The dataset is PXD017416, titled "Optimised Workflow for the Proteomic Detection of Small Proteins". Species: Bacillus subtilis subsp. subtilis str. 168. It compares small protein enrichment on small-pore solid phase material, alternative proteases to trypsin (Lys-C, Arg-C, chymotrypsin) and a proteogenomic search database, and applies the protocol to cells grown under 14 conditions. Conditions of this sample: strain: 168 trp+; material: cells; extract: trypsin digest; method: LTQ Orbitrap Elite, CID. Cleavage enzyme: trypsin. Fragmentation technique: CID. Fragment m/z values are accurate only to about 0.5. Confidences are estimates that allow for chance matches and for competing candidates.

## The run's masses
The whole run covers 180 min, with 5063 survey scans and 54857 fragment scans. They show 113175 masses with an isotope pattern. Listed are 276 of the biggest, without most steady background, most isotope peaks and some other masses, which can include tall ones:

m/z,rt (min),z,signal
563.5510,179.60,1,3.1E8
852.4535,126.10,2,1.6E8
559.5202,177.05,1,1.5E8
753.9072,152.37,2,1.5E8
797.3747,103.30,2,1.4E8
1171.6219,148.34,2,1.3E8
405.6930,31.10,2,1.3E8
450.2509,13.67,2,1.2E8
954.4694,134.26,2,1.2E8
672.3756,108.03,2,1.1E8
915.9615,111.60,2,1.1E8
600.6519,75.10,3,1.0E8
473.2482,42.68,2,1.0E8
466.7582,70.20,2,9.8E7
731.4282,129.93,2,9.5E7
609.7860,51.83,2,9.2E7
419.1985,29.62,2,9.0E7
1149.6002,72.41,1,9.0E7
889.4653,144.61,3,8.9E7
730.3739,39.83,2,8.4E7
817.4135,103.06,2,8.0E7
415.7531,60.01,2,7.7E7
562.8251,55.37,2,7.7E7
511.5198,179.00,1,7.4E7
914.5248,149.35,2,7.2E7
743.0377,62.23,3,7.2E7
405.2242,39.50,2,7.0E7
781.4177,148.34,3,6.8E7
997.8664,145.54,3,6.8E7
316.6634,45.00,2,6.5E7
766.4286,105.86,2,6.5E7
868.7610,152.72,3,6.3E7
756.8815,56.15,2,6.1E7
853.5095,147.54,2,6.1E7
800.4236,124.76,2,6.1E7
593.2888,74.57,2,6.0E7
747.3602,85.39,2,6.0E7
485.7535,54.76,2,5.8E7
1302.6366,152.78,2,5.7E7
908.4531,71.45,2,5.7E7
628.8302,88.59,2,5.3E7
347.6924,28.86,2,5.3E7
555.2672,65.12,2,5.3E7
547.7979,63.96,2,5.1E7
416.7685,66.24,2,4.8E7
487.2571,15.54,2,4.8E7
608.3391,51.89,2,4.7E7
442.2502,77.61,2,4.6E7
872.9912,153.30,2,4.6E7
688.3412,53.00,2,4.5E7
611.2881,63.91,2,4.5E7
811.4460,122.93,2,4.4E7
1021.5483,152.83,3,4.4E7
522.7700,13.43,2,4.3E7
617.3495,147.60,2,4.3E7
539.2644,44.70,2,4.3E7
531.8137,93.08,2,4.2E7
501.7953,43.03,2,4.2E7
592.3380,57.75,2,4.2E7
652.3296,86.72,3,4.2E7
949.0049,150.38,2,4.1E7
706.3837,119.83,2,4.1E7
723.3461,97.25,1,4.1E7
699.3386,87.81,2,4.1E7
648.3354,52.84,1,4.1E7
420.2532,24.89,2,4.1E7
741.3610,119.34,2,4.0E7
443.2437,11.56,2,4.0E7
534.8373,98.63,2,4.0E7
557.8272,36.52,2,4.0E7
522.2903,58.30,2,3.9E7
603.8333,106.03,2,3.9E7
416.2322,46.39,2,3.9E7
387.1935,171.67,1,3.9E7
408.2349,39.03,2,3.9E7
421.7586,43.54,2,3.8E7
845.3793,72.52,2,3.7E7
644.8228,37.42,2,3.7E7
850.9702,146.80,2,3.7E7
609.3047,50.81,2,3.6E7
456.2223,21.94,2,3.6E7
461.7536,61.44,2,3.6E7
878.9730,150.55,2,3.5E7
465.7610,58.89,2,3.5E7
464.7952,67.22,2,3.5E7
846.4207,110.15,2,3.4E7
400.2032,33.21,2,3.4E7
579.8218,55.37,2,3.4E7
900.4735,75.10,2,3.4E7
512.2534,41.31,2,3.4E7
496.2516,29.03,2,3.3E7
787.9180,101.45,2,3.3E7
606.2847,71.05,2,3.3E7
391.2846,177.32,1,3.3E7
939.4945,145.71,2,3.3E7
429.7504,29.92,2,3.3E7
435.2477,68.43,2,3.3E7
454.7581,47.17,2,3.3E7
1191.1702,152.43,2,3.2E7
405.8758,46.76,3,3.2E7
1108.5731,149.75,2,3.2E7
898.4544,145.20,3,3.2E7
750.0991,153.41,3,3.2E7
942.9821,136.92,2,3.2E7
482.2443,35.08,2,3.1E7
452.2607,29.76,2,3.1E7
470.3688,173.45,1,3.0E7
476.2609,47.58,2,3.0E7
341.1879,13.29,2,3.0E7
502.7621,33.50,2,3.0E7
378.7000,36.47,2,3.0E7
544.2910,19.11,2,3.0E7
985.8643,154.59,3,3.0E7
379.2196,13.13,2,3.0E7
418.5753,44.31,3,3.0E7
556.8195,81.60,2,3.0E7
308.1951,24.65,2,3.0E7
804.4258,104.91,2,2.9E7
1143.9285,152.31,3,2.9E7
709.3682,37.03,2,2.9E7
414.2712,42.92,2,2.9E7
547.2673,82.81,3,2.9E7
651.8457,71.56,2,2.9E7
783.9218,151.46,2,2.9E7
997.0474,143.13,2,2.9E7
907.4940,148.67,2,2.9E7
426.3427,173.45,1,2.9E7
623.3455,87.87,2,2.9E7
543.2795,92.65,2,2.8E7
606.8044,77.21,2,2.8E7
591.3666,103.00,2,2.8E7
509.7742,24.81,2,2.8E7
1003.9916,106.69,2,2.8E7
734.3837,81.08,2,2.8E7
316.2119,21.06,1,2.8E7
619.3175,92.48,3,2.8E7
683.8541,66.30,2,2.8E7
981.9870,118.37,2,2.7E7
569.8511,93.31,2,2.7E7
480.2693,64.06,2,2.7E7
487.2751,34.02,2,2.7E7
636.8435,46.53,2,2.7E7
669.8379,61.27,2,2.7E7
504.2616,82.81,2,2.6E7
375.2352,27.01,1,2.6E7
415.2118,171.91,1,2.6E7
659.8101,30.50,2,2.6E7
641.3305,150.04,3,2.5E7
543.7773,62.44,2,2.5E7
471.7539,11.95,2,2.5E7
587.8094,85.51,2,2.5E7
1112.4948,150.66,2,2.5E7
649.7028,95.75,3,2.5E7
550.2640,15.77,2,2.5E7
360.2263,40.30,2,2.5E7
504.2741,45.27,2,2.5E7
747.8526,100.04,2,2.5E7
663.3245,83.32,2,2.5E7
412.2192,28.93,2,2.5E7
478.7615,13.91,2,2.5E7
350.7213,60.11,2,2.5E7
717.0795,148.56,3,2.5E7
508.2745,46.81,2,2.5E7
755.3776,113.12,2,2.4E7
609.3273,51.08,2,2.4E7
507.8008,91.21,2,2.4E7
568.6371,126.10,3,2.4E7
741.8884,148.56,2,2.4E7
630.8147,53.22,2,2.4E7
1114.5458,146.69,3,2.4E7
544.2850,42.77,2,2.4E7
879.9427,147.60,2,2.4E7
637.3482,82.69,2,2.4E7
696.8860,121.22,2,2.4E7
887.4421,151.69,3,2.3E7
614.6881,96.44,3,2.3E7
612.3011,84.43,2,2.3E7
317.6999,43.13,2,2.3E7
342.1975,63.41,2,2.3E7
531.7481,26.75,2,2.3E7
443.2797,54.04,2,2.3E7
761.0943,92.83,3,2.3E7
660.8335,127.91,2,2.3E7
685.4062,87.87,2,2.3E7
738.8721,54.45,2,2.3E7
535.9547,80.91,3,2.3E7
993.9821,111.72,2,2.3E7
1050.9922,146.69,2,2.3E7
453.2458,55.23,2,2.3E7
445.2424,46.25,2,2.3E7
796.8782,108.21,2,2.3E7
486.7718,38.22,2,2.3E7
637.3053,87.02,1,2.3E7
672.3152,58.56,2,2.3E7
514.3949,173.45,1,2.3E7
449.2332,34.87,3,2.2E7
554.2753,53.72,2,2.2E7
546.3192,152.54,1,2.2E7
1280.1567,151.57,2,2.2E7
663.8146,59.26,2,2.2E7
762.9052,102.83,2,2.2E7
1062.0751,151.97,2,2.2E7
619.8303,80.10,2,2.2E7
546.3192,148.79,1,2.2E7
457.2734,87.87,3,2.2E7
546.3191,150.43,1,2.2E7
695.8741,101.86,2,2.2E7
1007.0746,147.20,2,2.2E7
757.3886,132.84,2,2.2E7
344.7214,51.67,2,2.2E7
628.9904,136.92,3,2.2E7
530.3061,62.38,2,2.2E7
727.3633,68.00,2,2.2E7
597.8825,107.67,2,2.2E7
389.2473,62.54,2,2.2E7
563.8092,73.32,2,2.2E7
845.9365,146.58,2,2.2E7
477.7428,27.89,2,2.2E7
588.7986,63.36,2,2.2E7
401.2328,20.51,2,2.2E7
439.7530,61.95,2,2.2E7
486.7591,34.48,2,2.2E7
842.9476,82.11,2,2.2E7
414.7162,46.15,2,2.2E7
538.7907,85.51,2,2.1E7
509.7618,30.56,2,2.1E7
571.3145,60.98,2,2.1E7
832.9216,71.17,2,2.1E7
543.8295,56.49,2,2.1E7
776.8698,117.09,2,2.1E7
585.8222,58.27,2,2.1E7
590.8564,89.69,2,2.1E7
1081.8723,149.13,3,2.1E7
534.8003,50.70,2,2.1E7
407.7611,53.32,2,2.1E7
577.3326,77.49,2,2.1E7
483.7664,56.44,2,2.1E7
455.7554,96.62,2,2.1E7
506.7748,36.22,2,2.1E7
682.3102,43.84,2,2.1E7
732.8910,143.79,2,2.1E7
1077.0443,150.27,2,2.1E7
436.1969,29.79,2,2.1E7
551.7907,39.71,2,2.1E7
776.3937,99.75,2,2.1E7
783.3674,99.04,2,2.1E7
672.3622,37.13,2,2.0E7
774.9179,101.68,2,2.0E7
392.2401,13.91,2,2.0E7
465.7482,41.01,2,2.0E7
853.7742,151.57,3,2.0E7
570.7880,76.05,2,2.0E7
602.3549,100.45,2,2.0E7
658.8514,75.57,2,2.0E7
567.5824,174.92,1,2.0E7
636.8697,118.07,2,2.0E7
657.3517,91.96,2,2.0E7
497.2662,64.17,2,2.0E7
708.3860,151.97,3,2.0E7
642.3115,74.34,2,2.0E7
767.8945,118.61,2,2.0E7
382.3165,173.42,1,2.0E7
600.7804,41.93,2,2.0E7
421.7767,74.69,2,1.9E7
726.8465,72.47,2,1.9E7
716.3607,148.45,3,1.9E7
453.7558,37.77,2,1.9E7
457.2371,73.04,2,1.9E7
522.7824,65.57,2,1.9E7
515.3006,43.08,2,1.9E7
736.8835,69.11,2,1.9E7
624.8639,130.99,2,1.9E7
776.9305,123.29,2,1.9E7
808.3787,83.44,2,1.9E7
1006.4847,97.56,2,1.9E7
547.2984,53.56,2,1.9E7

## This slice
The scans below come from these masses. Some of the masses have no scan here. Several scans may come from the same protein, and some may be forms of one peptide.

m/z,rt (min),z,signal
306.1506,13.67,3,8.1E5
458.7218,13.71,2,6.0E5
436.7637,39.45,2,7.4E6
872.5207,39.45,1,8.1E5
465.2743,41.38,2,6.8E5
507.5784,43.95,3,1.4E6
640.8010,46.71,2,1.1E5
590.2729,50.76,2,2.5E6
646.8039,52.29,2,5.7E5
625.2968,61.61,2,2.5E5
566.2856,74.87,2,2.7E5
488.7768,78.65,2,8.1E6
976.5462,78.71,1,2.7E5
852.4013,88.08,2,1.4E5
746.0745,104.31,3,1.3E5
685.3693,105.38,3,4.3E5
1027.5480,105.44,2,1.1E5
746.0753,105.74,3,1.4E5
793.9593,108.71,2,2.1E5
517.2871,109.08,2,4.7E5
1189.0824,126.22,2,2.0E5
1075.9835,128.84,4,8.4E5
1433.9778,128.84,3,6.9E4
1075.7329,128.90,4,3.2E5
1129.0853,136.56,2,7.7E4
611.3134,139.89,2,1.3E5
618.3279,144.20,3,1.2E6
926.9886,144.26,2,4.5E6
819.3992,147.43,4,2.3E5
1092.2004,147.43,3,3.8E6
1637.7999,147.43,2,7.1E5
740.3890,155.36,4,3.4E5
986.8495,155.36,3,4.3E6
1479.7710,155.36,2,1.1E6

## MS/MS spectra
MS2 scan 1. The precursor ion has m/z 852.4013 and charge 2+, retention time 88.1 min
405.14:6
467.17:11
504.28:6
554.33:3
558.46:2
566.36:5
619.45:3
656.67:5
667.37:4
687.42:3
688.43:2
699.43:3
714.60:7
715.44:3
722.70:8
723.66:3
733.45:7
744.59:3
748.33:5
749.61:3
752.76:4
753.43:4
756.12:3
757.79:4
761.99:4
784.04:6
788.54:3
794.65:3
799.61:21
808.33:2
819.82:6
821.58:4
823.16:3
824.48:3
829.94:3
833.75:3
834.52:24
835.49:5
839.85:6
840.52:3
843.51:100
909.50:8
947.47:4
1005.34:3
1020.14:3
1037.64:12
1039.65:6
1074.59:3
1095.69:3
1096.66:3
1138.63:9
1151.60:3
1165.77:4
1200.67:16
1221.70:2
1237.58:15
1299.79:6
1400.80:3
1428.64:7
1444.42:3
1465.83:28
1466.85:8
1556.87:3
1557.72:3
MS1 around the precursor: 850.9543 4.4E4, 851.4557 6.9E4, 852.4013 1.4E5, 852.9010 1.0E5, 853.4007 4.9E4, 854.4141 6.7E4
Top candidate: [Carbamidomethyl]-AFEVYQDEVVYER
Posterior probability: 90%
Protein: CTP synthase (pyrG, P13242)
Peak labels: 405.14 -> b3, 467.17 -> y3, 504.28 -> b4, 566.36 -> y4, 667.37 -> b5, 788.54 -> y12 2+, 843.51 -> p-H2O 2+, 909.50 -> y7, 1037.64 -> y8, 1039.65 -> b8, 1138.63 -> b9, 1200.67 -> y9, 1237.58 -> b10, 1299.79 -> y10, 1400.80 -> b11, 1428.64 -> y11, 1557.72 -> y12-H2O

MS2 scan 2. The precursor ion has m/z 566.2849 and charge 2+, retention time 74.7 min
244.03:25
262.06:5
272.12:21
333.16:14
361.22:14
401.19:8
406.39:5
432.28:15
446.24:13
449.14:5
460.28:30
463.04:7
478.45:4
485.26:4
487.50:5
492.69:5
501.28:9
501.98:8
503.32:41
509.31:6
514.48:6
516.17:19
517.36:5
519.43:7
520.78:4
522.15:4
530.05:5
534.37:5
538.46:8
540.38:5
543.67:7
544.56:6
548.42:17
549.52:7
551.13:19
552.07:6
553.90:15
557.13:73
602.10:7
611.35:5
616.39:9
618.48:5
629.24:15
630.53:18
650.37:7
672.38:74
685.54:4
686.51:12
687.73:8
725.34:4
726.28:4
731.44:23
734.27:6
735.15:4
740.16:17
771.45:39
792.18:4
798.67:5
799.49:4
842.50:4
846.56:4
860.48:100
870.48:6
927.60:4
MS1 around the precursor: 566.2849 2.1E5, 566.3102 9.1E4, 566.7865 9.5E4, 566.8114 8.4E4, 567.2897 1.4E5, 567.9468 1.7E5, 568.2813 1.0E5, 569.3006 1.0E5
Top candidate: [Carbamidomethyl]-DVEDLGGTLR
Posterior probability: 65%
Lower-ranked matches: D[Carbamidomethyl]VEDLGGTLR (5%); something else (30%)
These differ only in where the modification sits.
Protein: CTP synthase (pyrG, P13242), if the peptide is right
Peak labels, taking the likeliest candidate: 244.03 -> a2, 272.12 -> b2, 401.19 -> b3, 446.24 -> y4, 485.26 -> y5-H2O, 503.32 -> y5, 516.17 -> b4, 517.36 -> b4 M+1, 557.13 -> p-H2O 2+, 611.35 -> b5-H2O, 616.39 -> y6, 629.24 -> b5, 725.34 -> b7-H2O, 731.44 -> y7, 842.50 -> y8-H2O, 860.48 -> y8

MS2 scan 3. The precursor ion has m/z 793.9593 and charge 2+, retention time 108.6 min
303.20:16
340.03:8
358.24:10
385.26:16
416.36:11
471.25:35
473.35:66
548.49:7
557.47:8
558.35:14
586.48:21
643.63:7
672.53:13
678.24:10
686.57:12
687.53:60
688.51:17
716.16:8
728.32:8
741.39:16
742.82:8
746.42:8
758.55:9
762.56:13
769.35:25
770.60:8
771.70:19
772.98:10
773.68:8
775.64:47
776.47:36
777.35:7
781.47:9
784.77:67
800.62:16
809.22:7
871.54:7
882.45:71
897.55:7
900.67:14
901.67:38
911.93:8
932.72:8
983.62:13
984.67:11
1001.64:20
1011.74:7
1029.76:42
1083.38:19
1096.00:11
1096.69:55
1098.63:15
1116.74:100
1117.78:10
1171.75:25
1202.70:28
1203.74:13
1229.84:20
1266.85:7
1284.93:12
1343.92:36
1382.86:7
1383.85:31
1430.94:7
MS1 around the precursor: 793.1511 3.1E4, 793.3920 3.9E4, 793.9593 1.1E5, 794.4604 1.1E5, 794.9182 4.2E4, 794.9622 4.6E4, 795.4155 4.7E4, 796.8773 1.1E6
Top candidate: [Carbamidomethyl]-VSNLSQTITIGLVGK
Posterior probability: 85%
Lower-ranked matches: something else (15%)
Protein: CTP synthase (pyrG, P13242)
Peak labels: 303.20 -> y3, 358.24 -> b3, 416.36 -> y4, 471.25 -> b4, 473.35 -> y5, 558.35 -> b5, 586.48 -> y6, 672.53 -> y13 2+, 686.57 -> b6, 687.53 -> y7, 688.51 -> y7 M+1, 716.16 -> y14 2+, 784.77 -> p-H2O 2+, 800.62 -> y8, 900.67 -> b8, 901.67 -> y9, 983.62 -> b9-H2O, 1001.64 -> b9, 1011.74 -> y10-H2O, 1029.76 -> y10, 1096.69 -> b10-H2O, 1116.74 -> y11, 1117.78 -> y11 M+1, 1171.75 -> b11, 1229.84 -> y12, 1266.85 -> b12-H2O, 1284.93 -> b12, 1343.92 -> y13, 1383.85 -> b13, 1430.94 -> y14

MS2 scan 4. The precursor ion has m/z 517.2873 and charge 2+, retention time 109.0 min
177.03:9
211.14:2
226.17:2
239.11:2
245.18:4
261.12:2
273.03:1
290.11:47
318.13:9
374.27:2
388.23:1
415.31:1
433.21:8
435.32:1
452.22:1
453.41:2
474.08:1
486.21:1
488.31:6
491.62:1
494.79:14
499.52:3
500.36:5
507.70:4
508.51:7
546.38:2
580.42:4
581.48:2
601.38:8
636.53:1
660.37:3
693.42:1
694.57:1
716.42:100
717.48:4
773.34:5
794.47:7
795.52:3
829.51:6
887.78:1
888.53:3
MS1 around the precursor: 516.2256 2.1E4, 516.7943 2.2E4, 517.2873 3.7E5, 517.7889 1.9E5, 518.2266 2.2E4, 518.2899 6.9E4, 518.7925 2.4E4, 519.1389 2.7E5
Top candidate: [Carbamidomethyl]-FIDINLNK
Posterior probability: 85%
Lower-ranked matches: something else (15%)
Protein: CTP synthase (pyrG, P13242)
Peak labels: 177.03 -> a1, 261.12 -> y2, 290.11 -> a2, 318.13 -> b2, 374.27 -> y3, 433.21 -> b3, 488.31 -> y4, 508.51 -> p-H2O 2+, 601.38 -> y5, 660.37 -> b5, 716.42 -> y6, 717.48 -> y6 M+1, 773.34 -> b6, 829.51 -> y7

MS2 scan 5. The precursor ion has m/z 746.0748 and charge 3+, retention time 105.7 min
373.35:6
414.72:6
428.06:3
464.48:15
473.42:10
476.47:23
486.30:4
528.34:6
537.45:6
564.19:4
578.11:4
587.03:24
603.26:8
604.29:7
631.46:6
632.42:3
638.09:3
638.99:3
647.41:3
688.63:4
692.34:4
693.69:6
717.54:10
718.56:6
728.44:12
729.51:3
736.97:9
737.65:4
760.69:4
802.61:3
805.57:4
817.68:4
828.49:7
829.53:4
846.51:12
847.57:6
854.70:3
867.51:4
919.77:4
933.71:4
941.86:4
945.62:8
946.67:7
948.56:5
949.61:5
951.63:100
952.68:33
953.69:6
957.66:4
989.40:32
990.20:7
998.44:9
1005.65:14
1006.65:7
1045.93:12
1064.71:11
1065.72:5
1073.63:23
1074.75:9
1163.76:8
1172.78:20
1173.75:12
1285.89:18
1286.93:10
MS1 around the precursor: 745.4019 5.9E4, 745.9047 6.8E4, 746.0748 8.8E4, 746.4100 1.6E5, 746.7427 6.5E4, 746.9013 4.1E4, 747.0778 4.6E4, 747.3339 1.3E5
Top candidate: [Delta:H(2)C(2)]-RGDYLGGTVQVIPHITNELK
Posterior probability: 80%
Lower-ranked matches: something else (20%)
Protein: CTP synthase (pyrG, P13242), if the peptide is right
Peak labels: 373.35 -> b7 2+, 464.48 -> y12 3+ or b9-H2O 2+, 473.42 -> b9 2+, 476.47 -> y8 2+, 486.30 -> y4-NH3, 537.45 -> b10 2+, 587.03 -> b11 2+, 631.46 -> b5, 632.42 -> b5 M+1, 717.54 -> y6, 728.44 -> b7-NH3, 729.51 -> b7-NH3 M+1, 760.69 -> b14 2+, 828.49 -> b8-H2O, 846.51 -> b8, 847.57 -> b8 M+1, 854.70 -> y7, 867.51 -> b16 2+, 941.86 -> y17 2+, 945.62 -> b9, 951.63 -> y8, 952.68 -> y8 M+1, 989.40 -> b18 2+, 1045.93 -> b19 2+, 1064.71 -> y9, 1065.72 -> y9 M+1, 1073.63 -> b10, 1074.75 -> b10 M+1, 1163.76 -> y10, 1172.78 -> b11, 1173.75 -> b11 M+1, 1285.89 -> b12, 1286.93 -> b12 M+1

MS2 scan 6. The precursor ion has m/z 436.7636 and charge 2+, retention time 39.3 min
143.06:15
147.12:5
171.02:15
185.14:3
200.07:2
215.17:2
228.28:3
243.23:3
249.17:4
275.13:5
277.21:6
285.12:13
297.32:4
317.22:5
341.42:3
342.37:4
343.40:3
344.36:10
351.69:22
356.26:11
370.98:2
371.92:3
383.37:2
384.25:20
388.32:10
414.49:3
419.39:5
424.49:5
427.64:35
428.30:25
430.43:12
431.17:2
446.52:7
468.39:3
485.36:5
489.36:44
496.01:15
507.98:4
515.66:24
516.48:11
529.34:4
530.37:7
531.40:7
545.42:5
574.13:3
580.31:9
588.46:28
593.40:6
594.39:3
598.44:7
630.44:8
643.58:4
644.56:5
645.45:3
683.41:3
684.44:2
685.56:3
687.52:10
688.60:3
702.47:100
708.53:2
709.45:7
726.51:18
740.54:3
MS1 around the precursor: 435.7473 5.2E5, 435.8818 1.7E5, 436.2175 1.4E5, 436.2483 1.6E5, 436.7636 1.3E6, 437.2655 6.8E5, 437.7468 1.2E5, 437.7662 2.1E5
Top candidate: GLNVTIQK
Posterior probability: 99%
Protein: CTP synthase (pyrG, P13242)
Peak labels: 143.06 -> a2, 147.12 -> y1, 171.02 -> b2, 275.13 -> y2, 285.12 -> b3, 351.69 -> y6 2+, 356.26 -> a4, 384.25 -> b4, 388.32 -> y3, 427.64 -> p-H2O 2+, 468.39 -> b5-NH3, 485.36 -> b5, 489.36 -> y4, 580.31 -> b6-H2O, 588.46 -> y5, 598.44 -> b6, 702.47 -> y6, 708.53 -> b7-H2O, 709.45 -> b7-NH3, 726.51 -> b7

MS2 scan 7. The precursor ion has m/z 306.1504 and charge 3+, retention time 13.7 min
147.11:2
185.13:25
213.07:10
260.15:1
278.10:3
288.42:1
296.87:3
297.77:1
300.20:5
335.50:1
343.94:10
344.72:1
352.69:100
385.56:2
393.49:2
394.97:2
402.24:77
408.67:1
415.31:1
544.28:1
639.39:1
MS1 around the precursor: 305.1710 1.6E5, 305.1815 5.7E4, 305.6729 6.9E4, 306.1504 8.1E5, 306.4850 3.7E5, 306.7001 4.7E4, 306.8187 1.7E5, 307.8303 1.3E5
Top candidate: LVC[Carbamidomethyl]EHMK
Posterior probability: 99%
Protein: CTP synthase (pyrG, P13242)
Peak labels: 185.13 -> a2, 213.07 -> b2, 278.10 -> y2, 300.20 -> p-H2O 3+, 343.94 -> y5-H2O 2+, 352.69 -> y5 2+, 402.24 -> y6 2+, 544.28 -> y4

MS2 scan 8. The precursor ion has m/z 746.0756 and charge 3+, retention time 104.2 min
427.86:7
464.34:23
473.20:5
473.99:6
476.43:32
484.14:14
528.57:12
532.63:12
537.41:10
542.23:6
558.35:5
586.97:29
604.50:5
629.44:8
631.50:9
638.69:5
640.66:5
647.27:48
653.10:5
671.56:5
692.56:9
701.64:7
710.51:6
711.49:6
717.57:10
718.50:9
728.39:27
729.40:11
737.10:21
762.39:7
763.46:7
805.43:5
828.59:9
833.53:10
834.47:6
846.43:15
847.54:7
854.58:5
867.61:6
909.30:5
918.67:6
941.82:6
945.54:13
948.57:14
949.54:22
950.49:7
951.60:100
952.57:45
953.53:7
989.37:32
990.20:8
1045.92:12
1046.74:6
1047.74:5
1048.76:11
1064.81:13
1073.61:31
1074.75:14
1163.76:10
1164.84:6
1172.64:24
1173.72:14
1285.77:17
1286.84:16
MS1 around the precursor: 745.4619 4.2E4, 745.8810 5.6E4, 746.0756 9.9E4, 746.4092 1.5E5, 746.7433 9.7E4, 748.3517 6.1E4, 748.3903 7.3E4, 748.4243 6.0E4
Top candidate: [Delta:H(2)C(2)]-RGDYLGGTVQVIPHITNELK
Posterior probability: 65%
Lower-ranked matches: something else (35%)
Protein: CTP synthase (pyrG, P13242), if the peptide is right
Peak labels: 427.86 -> y7 2+, 464.34 -> y12 3+ or b9-H2O 2+, 476.43 -> y8 2+, 528.57 -> b10-H2O 2+, 537.41 -> b10 2+, 586.97 -> b11 2+, 604.50 -> y5, 631.50 -> b5, 717.57 -> y6, 728.39 -> b7-NH3, 729.40 -> b7-NH3 M+1, 846.43 -> b8, 847.54 -> b8 M+1, 854.58 -> y7, 867.61 -> b16 2+, 941.82 -> y17 2+, 945.54 -> b9, 951.60 -> y8, 952.57 -> y8 M+1, 989.37 -> b18 2+, 1045.92 -> b19 2+, 1064.81 -> y9, 1073.61 -> b10, 1074.75 -> b10 M+1, 1163.76 -> y10, 1164.84 -> y10 M+1, 1172.64 -> b11, 1173.72 -> b11 M+1, 1285.77 -> b12, 1286.84 -> b12 M+1

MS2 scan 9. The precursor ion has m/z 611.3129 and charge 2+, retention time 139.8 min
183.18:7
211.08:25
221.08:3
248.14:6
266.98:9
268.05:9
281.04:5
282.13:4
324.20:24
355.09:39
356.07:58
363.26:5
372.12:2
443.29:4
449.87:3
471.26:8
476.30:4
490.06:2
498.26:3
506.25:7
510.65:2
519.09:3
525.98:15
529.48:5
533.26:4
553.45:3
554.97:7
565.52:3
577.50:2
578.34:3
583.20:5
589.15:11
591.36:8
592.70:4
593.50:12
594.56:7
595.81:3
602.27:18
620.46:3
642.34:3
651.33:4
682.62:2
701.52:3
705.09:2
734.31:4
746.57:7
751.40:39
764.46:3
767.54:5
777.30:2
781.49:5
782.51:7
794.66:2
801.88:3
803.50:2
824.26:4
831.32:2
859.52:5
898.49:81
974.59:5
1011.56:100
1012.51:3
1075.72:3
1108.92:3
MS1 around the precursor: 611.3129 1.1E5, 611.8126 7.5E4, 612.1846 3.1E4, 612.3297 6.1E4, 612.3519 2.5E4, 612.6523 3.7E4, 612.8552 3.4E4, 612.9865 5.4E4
Top candidate: unidentified

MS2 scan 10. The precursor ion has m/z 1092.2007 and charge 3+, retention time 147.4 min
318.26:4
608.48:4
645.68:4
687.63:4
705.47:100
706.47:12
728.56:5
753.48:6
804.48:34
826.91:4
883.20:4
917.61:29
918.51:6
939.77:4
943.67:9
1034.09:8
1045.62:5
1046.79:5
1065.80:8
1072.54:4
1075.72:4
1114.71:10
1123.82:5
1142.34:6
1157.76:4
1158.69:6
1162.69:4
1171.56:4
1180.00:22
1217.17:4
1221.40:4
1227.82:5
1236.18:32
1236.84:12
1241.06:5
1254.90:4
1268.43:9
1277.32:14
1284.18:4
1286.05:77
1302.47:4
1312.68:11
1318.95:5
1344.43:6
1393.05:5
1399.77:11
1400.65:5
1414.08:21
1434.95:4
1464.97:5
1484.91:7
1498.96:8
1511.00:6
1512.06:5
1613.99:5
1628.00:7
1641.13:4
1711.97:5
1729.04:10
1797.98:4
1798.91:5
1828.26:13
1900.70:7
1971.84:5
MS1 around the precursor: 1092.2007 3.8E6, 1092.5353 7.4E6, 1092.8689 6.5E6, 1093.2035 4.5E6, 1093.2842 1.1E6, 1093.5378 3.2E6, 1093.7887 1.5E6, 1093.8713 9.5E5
Top candidate: WINAEEVTENNIAELTSGTDGIIVPGGFGDR
Posterior probability: 90%
Protein: CTP synthase (pyrG, P13242)
Peak labels: 608.48 -> y6, 705.47 -> y7, 706.47 -> y7 M+1, 804.48 -> y8, 917.61 -> y9, 918.51 -> y9 M+1, 943.67 -> b8, 1072.54 -> b9, 1157.76 -> y23-H2O 2+, 1158.69 -> a10, 1180.00 -> b22 2+, 1217.17 -> y24 2+, 1236.18 -> b23 2+, 1286.05 -> b24 2+, 1464.97 -> b28 2+, 1484.91 -> b13, 1613.99 -> b14

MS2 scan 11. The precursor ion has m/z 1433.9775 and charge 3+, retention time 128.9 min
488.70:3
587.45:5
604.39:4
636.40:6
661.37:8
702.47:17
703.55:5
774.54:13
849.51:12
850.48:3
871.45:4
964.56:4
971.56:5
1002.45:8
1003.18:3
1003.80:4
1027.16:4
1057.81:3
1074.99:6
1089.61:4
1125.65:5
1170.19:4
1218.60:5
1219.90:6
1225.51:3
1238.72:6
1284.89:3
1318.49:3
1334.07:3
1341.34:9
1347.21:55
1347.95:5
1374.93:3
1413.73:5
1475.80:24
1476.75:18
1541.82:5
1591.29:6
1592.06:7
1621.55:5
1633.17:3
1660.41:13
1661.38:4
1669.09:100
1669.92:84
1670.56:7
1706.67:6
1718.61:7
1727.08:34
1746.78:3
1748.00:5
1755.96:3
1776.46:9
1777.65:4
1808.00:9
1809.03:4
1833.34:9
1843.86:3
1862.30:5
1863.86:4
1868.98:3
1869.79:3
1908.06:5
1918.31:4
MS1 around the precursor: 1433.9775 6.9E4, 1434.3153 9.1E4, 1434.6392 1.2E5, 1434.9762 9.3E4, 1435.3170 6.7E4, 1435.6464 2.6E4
Top candidate: FDPYINVDPGTMSPYQHGEVFVTDDGAETDLDLGHYER
Posterior probability: 90%
Protein: CTP synthase (pyrG, P13242)
Peak labels: 604.39 -> y4, 636.40 -> b5, 661.37 -> y5, 774.54 -> y6, 849.51 -> b7, 850.48 -> b7 M+1, 871.45 -> y7-H2O, 964.56 -> b8, 1002.45 -> y8, 1027.16 -> y18 2+, 1218.60 -> y10, 1475.80 -> y13, 1476.75 -> y13 M+1, 1669.09 -> y30 2+, 1808.00 -> b16-H2O, 1809.03 -> b16-H2O M+1

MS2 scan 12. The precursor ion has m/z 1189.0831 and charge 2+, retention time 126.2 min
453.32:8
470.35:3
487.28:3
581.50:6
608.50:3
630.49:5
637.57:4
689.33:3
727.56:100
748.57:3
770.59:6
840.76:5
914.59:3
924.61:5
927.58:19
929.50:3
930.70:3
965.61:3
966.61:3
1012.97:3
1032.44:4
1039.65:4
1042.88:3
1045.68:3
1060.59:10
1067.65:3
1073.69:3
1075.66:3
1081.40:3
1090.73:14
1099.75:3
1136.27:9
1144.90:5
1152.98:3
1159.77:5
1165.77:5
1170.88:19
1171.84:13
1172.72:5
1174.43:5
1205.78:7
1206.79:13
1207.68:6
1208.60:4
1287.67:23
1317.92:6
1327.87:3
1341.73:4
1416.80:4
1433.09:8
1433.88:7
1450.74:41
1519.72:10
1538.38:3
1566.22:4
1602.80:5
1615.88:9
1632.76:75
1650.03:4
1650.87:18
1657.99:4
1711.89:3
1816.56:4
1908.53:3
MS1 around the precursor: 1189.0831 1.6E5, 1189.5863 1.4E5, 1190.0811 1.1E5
Top candidate: [Carbamidomethyl]-AVIEC[Carbamidomethyl]EDADNLYSIPLELQK
Posterior probability: 75%
Lower-ranked matches: something else (25%)
Protein: CTP synthase (pyrG, P13242), if the peptide is right
Peak labels: 453.32 -> b4-NH3, 470.35 -> b4, 727.56 -> y6, 840.76 -> y7, 927.58 -> y8 or b8-H2O, 1060.59 -> b9, 1073.69 -> y9-NH3, 1075.66 -> y18 2+, 1090.73 -> y9, 1287.67 -> b11, 1317.92 -> y11, 1433.09 -> y12, 1450.74 -> b12, 1519.72 -> b13-H2O, 1632.76 -> b14-H2O, 1650.87 -> b14

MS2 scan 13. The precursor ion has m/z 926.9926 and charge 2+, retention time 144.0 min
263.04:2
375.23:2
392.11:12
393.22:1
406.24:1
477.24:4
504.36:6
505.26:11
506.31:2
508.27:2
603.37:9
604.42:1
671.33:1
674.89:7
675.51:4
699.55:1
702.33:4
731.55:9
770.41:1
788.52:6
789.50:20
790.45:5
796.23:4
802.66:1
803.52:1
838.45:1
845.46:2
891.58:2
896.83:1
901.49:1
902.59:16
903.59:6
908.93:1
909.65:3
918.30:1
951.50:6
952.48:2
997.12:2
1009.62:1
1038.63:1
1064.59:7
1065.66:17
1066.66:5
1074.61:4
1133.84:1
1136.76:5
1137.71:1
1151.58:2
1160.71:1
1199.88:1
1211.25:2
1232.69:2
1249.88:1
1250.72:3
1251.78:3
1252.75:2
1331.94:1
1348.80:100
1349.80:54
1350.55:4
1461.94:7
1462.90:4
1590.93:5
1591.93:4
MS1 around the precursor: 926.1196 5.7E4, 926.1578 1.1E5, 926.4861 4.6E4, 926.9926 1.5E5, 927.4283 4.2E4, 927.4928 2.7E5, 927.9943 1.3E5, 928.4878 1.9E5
Top candidate: YVELPDAYISVVESLR
Posterior probability: 99%
Protein: CTP synthase (pyrG, P13242)
Peak labels: 392.11 -> b3, 393.22 -> b3 M+1, 477.24 -> a4, 504.36 -> y4, 505.26 -> b4, 506.31 -> b4 M+1, 603.37 -> y5, 604.42 -> y5 M+1, 674.89 -> y12 2+, 702.33 -> y6, 731.55 -> y13 2+, 788.52 -> b7, 789.50 -> y7, 790.45 -> y7 M+1, 796.23 -> y14 2+, 902.59 -> y8, 903.59 -> y8 M+1, 951.50 -> b8, 952.48 -> b8 M+1, 1064.59 -> b9, 1065.66 -> y9, 1066.66 -> y9 M+1, 1136.76 -> y10, 1137.71 -> y10 M+1, 1151.58 -> b10, 1232.69 -> b11-H2O, 1250.72 -> b11, 1251.78 -> y11, 1252.75 -> y11 M+1, 1348.80 -> y12, 1461.94 -> y13, 1462.90 -> y13 M+1, 1590.93 -> y14, 1591.93 -> y14 M+1

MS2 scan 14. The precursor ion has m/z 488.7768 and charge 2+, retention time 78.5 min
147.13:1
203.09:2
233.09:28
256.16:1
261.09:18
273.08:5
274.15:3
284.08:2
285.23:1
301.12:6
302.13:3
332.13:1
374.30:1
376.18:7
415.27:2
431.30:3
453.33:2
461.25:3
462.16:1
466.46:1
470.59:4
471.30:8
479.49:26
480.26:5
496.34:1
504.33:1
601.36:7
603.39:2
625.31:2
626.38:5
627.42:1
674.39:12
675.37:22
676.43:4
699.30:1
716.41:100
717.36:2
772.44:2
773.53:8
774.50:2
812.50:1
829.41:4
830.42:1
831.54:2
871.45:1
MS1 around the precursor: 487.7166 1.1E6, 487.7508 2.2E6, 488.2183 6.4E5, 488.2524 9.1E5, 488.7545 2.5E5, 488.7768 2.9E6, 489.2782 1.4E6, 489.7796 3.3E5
Against scan 4, this peptide measures about 57.02 Da lighter. The peaks in common include that scan's y5, y6 and y7. Shifted by that mass: that scan's b3 to 376.18.
Top candidate: FIDINLNK
Posterior probability: 99%
Protein: CTP synthase (pyrG, P13242)
Peak labels: 147.13 -> y1, 233.09 -> a2, 261.09 -> y2 or b2, 301.12 -> y5 2+, 376.18 -> b3, 461.25 -> a4, 471.30 -> b4-H2O or y4-NH3, 479.49 -> p-H2O 2+, 601.36 -> y5, 716.41 -> y6, 717.36 -> y6 M+1, 829.41 -> y7

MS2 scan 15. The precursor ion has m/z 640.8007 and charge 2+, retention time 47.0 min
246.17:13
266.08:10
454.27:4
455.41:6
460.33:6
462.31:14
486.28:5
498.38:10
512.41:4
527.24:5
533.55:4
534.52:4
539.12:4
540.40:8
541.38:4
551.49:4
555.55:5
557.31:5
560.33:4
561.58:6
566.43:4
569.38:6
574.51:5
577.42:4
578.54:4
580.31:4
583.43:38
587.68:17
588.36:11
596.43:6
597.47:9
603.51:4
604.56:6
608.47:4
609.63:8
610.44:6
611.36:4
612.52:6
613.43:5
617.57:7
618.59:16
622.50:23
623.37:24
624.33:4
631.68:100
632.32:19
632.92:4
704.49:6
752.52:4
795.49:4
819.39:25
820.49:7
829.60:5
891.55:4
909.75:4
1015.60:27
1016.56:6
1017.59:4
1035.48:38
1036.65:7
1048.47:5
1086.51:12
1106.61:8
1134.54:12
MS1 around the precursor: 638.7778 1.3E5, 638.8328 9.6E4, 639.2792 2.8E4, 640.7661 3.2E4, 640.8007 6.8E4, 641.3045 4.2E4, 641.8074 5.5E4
Top candidate: [Carbamidomethyl]-HAGYAFDTDVK
Posterior probability: 65%
Lower-ranked matches: H[Carbamidomethyl]AGYAFDTDVK (20%)
These differ only in where the modification sits.
Protein: CTP synthase (pyrG, P13242)
Peak labels, taking the likeliest candidate: 246.17 -> y2, 266.08 -> b2, 462.31 -> y4, 486.28 -> b4, 557.31 -> b5, 560.33 -> y5-NH3, 577.42 -> y5, 631.68 -> p-H2O 2+, 704.49 -> b6, 795.49 -> y7, 819.39 -> b7, 820.49 -> b7 M+1, 1015.60 -> y9, 1016.56 -> y9 M+1, 1035.48 -> b9, 1036.65 -> b9 M+1, 1086.51 -> y10, 1134.54 -> b10

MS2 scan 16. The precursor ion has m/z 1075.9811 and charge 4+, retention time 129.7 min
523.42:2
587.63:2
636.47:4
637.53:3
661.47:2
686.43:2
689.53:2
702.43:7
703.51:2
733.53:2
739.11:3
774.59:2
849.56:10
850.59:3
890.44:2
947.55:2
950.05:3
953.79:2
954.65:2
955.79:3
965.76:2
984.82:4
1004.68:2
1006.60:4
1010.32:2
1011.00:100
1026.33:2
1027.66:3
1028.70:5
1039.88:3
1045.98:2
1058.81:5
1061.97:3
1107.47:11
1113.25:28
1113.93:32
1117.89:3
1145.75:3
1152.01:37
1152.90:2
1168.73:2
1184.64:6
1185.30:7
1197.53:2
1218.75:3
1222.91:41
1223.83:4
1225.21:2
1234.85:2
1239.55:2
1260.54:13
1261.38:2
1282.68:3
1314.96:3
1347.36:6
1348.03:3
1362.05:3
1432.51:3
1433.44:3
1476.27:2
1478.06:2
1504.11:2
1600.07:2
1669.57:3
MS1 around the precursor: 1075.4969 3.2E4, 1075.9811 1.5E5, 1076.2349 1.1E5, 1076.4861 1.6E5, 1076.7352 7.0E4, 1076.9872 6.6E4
Top candidate: FDPYINVDPGTMSPYQ[Deamidated]HGEVFVTDDGAETDLDLGHYER
Posterior probability: 20%
Lower-ranked matches: FDPYIN[Deamidated]VDPGTMSPYQHGEVFVTDDGAETDLDLGHYER (15%); something else (65%)
These differ only in where the modification sits.
Protein: CTP synthase (pyrG, P13242), if the peptide is right
Peak labels, taking the likeliest candidate: 523.42 -> b4, 636.47 -> b5, 661.47 -> y5, 733.53 -> b6-NH3, 774.59 -> y6, 849.56 -> b7, 850.59 -> b7 M+1, 947.55 -> b8-NH3, 1011.00 -> b18 2+, 1107.47 -> y30-H2O 3+, 1113.25 -> y30 3+, 1218.75 -> y10, 1222.91 -> y33 3+, 1260.54 -> y34 3+, 1476.27 -> y26 2+, 1669.57 -> y30 2+

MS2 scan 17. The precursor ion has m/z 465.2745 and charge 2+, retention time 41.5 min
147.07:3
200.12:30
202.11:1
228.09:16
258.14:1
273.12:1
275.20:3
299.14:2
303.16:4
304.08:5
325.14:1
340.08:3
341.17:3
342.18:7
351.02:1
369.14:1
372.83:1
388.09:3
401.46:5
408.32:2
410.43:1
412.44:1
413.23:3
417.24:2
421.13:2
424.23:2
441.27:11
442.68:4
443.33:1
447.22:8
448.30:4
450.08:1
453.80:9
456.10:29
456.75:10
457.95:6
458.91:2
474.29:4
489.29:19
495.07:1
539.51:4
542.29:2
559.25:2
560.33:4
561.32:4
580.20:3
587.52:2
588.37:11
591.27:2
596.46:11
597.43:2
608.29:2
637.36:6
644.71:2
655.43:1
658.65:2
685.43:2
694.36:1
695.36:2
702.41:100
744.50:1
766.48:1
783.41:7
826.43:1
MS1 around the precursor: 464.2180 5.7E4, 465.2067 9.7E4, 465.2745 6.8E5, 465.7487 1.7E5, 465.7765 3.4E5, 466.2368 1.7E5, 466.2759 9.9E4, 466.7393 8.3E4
Compared with scan 6, the neutral mass is about 57.02 Da heavier. Recurring here: scan 6's y1, y2, y4, y5 and y6. Moved by the same mass: scan 6's b2 to 228.09, b3 to 342.18, b4 to 441.27, b7 to 783.41.
Top candidate: [Carbamidomethyl]-GLNVTIQK
Posterior probability: 75%
Lower-ranked matches: something else (25%)
Protein: CTP synthase (pyrG, P13242), if the peptide is right
Peak labels: 147.07 -> y1, 200.12 -> a2, 228.09 -> b2, 275.20 -> y2, 342.18 -> b3, 408.32 -> y7 2+, 413.23 -> a4, 441.27 -> b4, 456.10 -> p-H2O 2+, 489.29 -> y4, 588.37 -> y5, 637.36 -> b6-H2O, 702.41 -> y6, 783.41 -> b7

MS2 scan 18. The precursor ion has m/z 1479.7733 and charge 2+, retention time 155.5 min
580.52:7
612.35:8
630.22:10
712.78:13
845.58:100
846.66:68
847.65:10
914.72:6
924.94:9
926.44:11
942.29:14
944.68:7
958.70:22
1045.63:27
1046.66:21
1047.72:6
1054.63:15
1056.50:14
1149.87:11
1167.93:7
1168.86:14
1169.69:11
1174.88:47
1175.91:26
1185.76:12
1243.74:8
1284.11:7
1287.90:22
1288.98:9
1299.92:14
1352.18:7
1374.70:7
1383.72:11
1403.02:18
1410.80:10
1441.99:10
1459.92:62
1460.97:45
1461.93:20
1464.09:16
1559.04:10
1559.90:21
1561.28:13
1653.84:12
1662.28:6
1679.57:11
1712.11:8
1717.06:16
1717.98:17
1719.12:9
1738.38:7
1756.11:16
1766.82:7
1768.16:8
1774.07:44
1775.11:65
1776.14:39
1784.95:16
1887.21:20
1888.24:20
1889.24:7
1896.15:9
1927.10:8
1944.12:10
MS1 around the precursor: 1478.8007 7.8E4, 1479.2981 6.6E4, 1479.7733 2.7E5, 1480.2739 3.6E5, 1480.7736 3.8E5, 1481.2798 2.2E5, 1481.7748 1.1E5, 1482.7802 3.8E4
Top candidate: ETNADVVITEIGGTVGDIESLPFLEAIR
Posterior probability: 90%
Protein: CTP synthase (pyrG, P13242)
Peak labels: 612.35 -> b6-H2O, 845.58 -> y7, 846.66 -> y7 M+1, 926.44 -> b9-NH3, 958.70 -> y8, 1045.63 -> y9, 1046.66 -> y9 M+1, 1054.63 -> b10-H2O, 1174.88 -> y10, 1175.91 -> y10 M+1, 1185.76 -> b11, 1287.90 -> y11, 1288.98 -> y11 M+1, 1383.72 -> b14-NH3, 1403.02 -> y12, 1441.99 -> y13-H2O, 1459.92 -> y13, 1460.97 -> y13 M+1, 1559.04 -> y14, 1653.84 -> b17-H2O, 1717.06 -> y16, 1717.98 -> y16 M+1, 1756.11 -> y17-H2O, 1774.07 -> y17, 1784.95 -> b18, 1887.21 -> y18, 1888.24 -> y18 M+1, 1896.15 -> b19-H2O

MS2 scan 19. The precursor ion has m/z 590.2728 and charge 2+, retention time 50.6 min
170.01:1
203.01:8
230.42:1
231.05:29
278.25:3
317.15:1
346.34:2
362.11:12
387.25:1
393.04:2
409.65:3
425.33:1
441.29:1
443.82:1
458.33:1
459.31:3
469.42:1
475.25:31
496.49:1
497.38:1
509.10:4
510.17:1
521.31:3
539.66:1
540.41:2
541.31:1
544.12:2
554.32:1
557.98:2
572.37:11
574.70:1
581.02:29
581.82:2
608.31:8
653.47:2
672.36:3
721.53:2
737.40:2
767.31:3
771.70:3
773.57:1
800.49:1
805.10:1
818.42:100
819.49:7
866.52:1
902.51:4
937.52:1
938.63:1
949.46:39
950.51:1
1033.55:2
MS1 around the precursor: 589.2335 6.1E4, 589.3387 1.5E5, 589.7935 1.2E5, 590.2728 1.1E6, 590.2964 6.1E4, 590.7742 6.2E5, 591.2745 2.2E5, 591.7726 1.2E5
Top candidate: TEMPISQDMK
Posterior probability: 99%
Protein: CTP synthase (pyrG, P13242)
Peak labels: 203.01 -> a2, 231.05 -> b2, 278.25 -> y2, 362.11 -> b3, 409.65 -> y7 2+, 459.31 -> b4, 475.25 -> y8 2+, 521.31 -> y4, 572.37 -> b5, 581.02 -> p-H2O 2+, 608.31 -> y5, 721.53 -> y6, 818.42 -> y7, 819.49 -> y7 M+1, 902.51 -> b8, 949.46 -> y8, 950.51 -> y8 M+1, 1033.55 -> b9

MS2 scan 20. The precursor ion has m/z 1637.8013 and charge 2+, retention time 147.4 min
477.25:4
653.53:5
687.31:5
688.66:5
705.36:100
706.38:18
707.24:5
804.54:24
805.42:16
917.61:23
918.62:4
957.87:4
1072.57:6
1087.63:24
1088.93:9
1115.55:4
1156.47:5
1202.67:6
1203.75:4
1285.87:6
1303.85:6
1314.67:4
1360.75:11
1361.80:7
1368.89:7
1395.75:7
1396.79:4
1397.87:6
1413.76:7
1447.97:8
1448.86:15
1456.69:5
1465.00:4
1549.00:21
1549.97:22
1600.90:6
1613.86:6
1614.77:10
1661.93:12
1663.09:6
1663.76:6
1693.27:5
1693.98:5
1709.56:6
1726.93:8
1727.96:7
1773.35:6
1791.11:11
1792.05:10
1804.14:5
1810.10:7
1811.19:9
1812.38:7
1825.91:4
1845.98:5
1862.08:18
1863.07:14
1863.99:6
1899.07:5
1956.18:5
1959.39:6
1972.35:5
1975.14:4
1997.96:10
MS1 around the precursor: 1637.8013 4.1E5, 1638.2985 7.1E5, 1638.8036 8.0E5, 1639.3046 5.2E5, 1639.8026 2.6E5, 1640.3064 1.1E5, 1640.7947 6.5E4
The same neutral mass as scan 10, at another charge and at about the same time. Shared peaks include that scan's b9, b14, y7, y8 and y9.
Top candidate: WINAEEVTENNIAELTSGTDGIIVPGGFGDR
Posterior probability: 99%
Protein: CTP synthase (pyrG, P13242)
Peak labels: 477.25 -> y4-NH3, 705.36 -> y7, 706.38 -> y7 M+1, 804.54 -> y8, 805.42 -> y8 M+1, 917.61 -> y9, 918.62 -> y9 M+1, 1072.57 -> b9, 1087.63 -> y11, 1202.67 -> y12, 1203.75 -> y12 M+1, 1303.85 -> y13, 1360.75 -> y14, 1361.80 -> y14 M+1, 1413.76 -> b12, 1447.97 -> y15, 1549.00 -> y16, 1549.97 -> y16 M+1, 1613.86 -> b14, 1661.93 -> y17, 1663.09 -> y17 M+1, 1726.93 -> b15, 1727.96 -> b15 M+1, 1791.11 -> y18, 1792.05 -> y18 M+1, 1810.10 -> b16-H2O, 1811.19 -> b16-H2O M+1, 1862.08 -> y19, 1863.07 -> y19 M+1, 1975.14 -> y20

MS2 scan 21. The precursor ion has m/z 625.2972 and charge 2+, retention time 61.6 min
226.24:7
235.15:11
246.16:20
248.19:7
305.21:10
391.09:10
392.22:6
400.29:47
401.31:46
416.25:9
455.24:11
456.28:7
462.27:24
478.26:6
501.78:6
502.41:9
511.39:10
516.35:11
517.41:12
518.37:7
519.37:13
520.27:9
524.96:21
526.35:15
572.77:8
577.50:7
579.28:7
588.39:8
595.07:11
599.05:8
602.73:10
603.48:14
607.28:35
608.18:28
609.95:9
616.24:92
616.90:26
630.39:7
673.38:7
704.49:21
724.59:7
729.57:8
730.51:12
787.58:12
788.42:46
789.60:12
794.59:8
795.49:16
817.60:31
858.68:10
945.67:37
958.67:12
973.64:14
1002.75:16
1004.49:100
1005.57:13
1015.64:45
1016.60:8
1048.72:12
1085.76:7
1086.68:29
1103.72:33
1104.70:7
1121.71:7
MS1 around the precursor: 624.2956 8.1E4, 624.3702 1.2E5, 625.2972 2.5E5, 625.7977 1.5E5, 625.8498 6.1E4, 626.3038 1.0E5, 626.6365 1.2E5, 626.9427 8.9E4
Top candidate: [Delta:H(2)C(2)]-HAGYAFDTDVK
Posterior probability: 85%
Lower-ranked matches: something else (15%)
Protein: CTP synthase (pyrG, P13242)
Peak labels: 235.15 -> b2, 246.16 -> y2, 455.24 -> b4, 462.27 -> y4, 526.35 -> b5, 577.50 -> y5, 616.24 -> p-H2O 2+, 673.38 -> b6, 724.59 -> y6, 788.42 -> b7, 789.60 -> b7 M+1, 795.49 -> y7, 958.67 -> y8, 1004.49 -> b9, 1005.57 -> b9 M+1, 1015.64 -> y9, 1016.60 -> y9 M+1, 1086.68 -> y10, 1103.72 -> b10, 1104.70 -> b10 M+1

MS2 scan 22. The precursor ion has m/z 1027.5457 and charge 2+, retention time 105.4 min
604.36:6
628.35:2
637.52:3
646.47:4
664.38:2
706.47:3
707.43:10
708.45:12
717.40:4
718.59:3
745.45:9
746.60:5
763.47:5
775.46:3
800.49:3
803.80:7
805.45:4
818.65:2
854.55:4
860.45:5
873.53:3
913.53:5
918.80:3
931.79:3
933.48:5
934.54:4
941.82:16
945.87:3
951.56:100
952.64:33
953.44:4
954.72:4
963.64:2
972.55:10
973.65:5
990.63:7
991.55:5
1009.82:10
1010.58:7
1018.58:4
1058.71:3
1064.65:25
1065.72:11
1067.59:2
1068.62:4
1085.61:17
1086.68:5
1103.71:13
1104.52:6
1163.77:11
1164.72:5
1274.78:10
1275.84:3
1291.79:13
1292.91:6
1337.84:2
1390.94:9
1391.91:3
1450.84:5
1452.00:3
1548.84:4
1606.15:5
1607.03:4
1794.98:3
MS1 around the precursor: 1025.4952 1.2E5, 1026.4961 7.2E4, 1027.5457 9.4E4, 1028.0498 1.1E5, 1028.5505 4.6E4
Top candidate: GDYLGGTVQVIPHITNELK
Posterior probability: 99%
Protein: CTP synthase (pyrG, P13242)
Peak labels: 604.36 -> y5, 664.38 -> b7, 717.40 -> y6, 718.59 -> y6 M+1, 745.45 -> b8-H2O, 763.47 -> b8, 854.55 -> y7, 873.53 -> b9-H2O, 941.82 -> y17 2+, 951.56 -> y8, 952.64 -> y8 M+1, 972.55 -> b10-H2O, 990.63 -> b10, 991.55 -> b10 M+1, 1018.58 -> p-H2O 2+, 1064.65 -> y9, 1065.72 -> y9 M+1, 1085.61 -> b11-H2O, 1103.71 -> b11, 1104.52 -> b11 M+1, 1163.77 -> y10, 1164.72 -> y10 M+1, 1274.78 -> y11-NH3, 1275.84 -> y11-NH3 M+1, 1291.79 -> y11, 1292.91 -> y11 M+1, 1337.84 -> b13, 1390.94 -> y12, 1391.91 -> y12 M+1, 1450.84 -> b14, 1452.00 -> b14 M+1, 1548.84 -> y14, 1794.98 -> b17

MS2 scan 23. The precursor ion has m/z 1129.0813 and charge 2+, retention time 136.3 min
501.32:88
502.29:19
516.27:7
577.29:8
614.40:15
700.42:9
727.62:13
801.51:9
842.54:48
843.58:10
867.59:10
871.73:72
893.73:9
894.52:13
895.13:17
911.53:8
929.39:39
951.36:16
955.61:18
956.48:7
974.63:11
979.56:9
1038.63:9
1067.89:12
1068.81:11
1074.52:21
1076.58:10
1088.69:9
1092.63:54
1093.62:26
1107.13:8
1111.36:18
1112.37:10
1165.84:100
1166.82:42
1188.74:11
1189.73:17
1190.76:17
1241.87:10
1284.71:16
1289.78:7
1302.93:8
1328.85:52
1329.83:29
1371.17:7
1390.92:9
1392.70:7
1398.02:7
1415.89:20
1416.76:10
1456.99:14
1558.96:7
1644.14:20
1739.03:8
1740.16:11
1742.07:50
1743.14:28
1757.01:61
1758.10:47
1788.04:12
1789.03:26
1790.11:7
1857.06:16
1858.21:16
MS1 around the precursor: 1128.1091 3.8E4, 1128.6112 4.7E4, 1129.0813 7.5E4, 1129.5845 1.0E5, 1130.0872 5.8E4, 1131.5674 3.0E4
Top candidate: SAEIDPSTQYPIIDLLPEQK
Posterior probability: 99%
Protein: CTP synthase (pyrG, P13242)
Peak labels: 501.32 -> y4, 502.29 -> y4 M+1, 516.27 -> b5, 614.40 -> y5, 700.42 -> b7, 727.62 -> y6, 801.51 -> b8, 842.54 -> y7, 843.58 -> y7 M+1, 871.73 -> y15 2+, 911.53 -> b9-H2O, 929.39 -> b9 or y16 2+, 955.61 -> y8, 956.48 -> y8 M+1, 1074.52 -> b10-H2O, 1092.63 -> b10, 1093.62 -> b10 M+1, 1165.84 -> y10, 1166.82 -> y10 M+1, 1189.73 -> b11, 1190.76 -> b11 M+1, 1284.71 -> b12-H2O, 1328.85 -> y11, 1329.83 -> y11 M+1, 1415.89 -> b13, 1416.76 -> b13 M+1, 1456.99 -> y12, 1739.03 -> b16-H2O, 1742.07 -> y15, 1743.14 -> y15 M+1, 1757.01 -> b16, 1758.10 -> b16 M+1, 1857.06 -> y16, 1858.21 -> y16 M+1

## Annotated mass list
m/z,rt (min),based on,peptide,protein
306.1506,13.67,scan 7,LVC[Carbamidomethyl]EHMK,pyrG
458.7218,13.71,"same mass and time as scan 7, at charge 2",LVC[Carbamidomethyl]EHMK,pyrG
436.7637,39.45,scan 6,GLNVTIQK,pyrG
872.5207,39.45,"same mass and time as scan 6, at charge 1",GLNVTIQK,pyrG
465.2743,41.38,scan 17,[Carbamidomethyl]-GLNVTIQK (uncertain),"pyrG, if the peptide is right"
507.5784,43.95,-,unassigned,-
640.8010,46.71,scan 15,[Carbamidomethyl]-HAGYAFDTDVK (site uncertain),pyrG
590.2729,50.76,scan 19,TEMPISQDMK,pyrG
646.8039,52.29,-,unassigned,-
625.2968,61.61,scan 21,[Delta:H(2)C(2)]-HAGYAFDTDVK,pyrG
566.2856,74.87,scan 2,[Carbamidomethyl]-DVEDLGGTLR (uncertain),"pyrG, if the peptide is right"
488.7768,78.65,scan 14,FIDINLNK,pyrG
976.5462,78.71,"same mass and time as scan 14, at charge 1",FIDINLNK,pyrG
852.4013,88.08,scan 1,[Carbamidomethyl]-AFEVYQDEVVYER,pyrG
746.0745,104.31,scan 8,[Delta:H(2)C(2)]-RGDYLGGTVQVIPHITNELK (uncertain),"pyrG, if the peptide is right"
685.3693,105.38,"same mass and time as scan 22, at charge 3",GDYLGGTVQVIPHITNELK,pyrG
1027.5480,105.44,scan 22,GDYLGGTVQVIPHITNELK,pyrG
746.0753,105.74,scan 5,[Delta:H(2)C(2)]-RGDYLGGTVQVIPHITNELK (uncertain),"pyrG, if the peptide is right"
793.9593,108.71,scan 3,[Carbamidomethyl]-VSNLSQTITIGLVGK,pyrG
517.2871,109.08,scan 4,[Carbamidomethyl]-FIDINLNK,pyrG
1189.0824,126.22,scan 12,[Carbamidomethyl]-AVIEC[Carbamidomethyl]EDADNLYSIPLELQK (uncertain),"pyrG, if the peptide is right"
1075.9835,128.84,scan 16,FDPYINVDPGTMSPYQ[Deamidated]HGEVFVTDDGAETDLDLGHYER (only a guess),"pyrG, if the peptide is right"
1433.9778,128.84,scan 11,FDPYINVDPGTMSPYQHGEVFVTDDGAETDLDLGHYER,pyrG
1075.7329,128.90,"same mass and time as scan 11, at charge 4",FDPYINVDPGTMSPYQHGEVFVTDDGAETDLDLGHYER,pyrG
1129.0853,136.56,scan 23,SAEIDPSTQYPIIDLLPEQK,pyrG
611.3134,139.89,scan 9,unassigned,-
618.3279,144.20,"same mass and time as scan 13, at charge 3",YVELPDAYISVVESLR,pyrG
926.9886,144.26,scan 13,YVELPDAYISVVESLR,pyrG
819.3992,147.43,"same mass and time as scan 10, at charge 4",WINAEEVTENNIAELTSGTDGIIVPGGFGDR,pyrG
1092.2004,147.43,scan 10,WINAEEVTENNIAELTSGTDGIIVPGGFGDR,pyrG
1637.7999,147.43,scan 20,WINAEEVTENNIAELTSGTDGIIVPGGFGDR,pyrG
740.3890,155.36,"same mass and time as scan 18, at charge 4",ETNADVVITEIGGTVGDIESLPFLEAIR,pyrG
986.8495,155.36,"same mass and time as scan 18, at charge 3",ETNADVVITEIGGTVGDIESLPFLEAIR,pyrG
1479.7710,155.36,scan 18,ETNADVVITEIGGTVGDIESLPFLEAIR,pyrG

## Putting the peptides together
- Scans 1, 3, 4, 6, 7, 10, 11, 13, 14, 15, 18, 19, 20, 21, 22 and 23: 13 peptides of CTP synthase (pyrG, P13242). These scans cover residues 32-85, 105-123, 132-159, 213-222, 260-266, 284-325, 328-358, 403-422 and 446-458 of its 535 residues. Scans 2, 5, 8, 12, 16 and 17 may belong here too.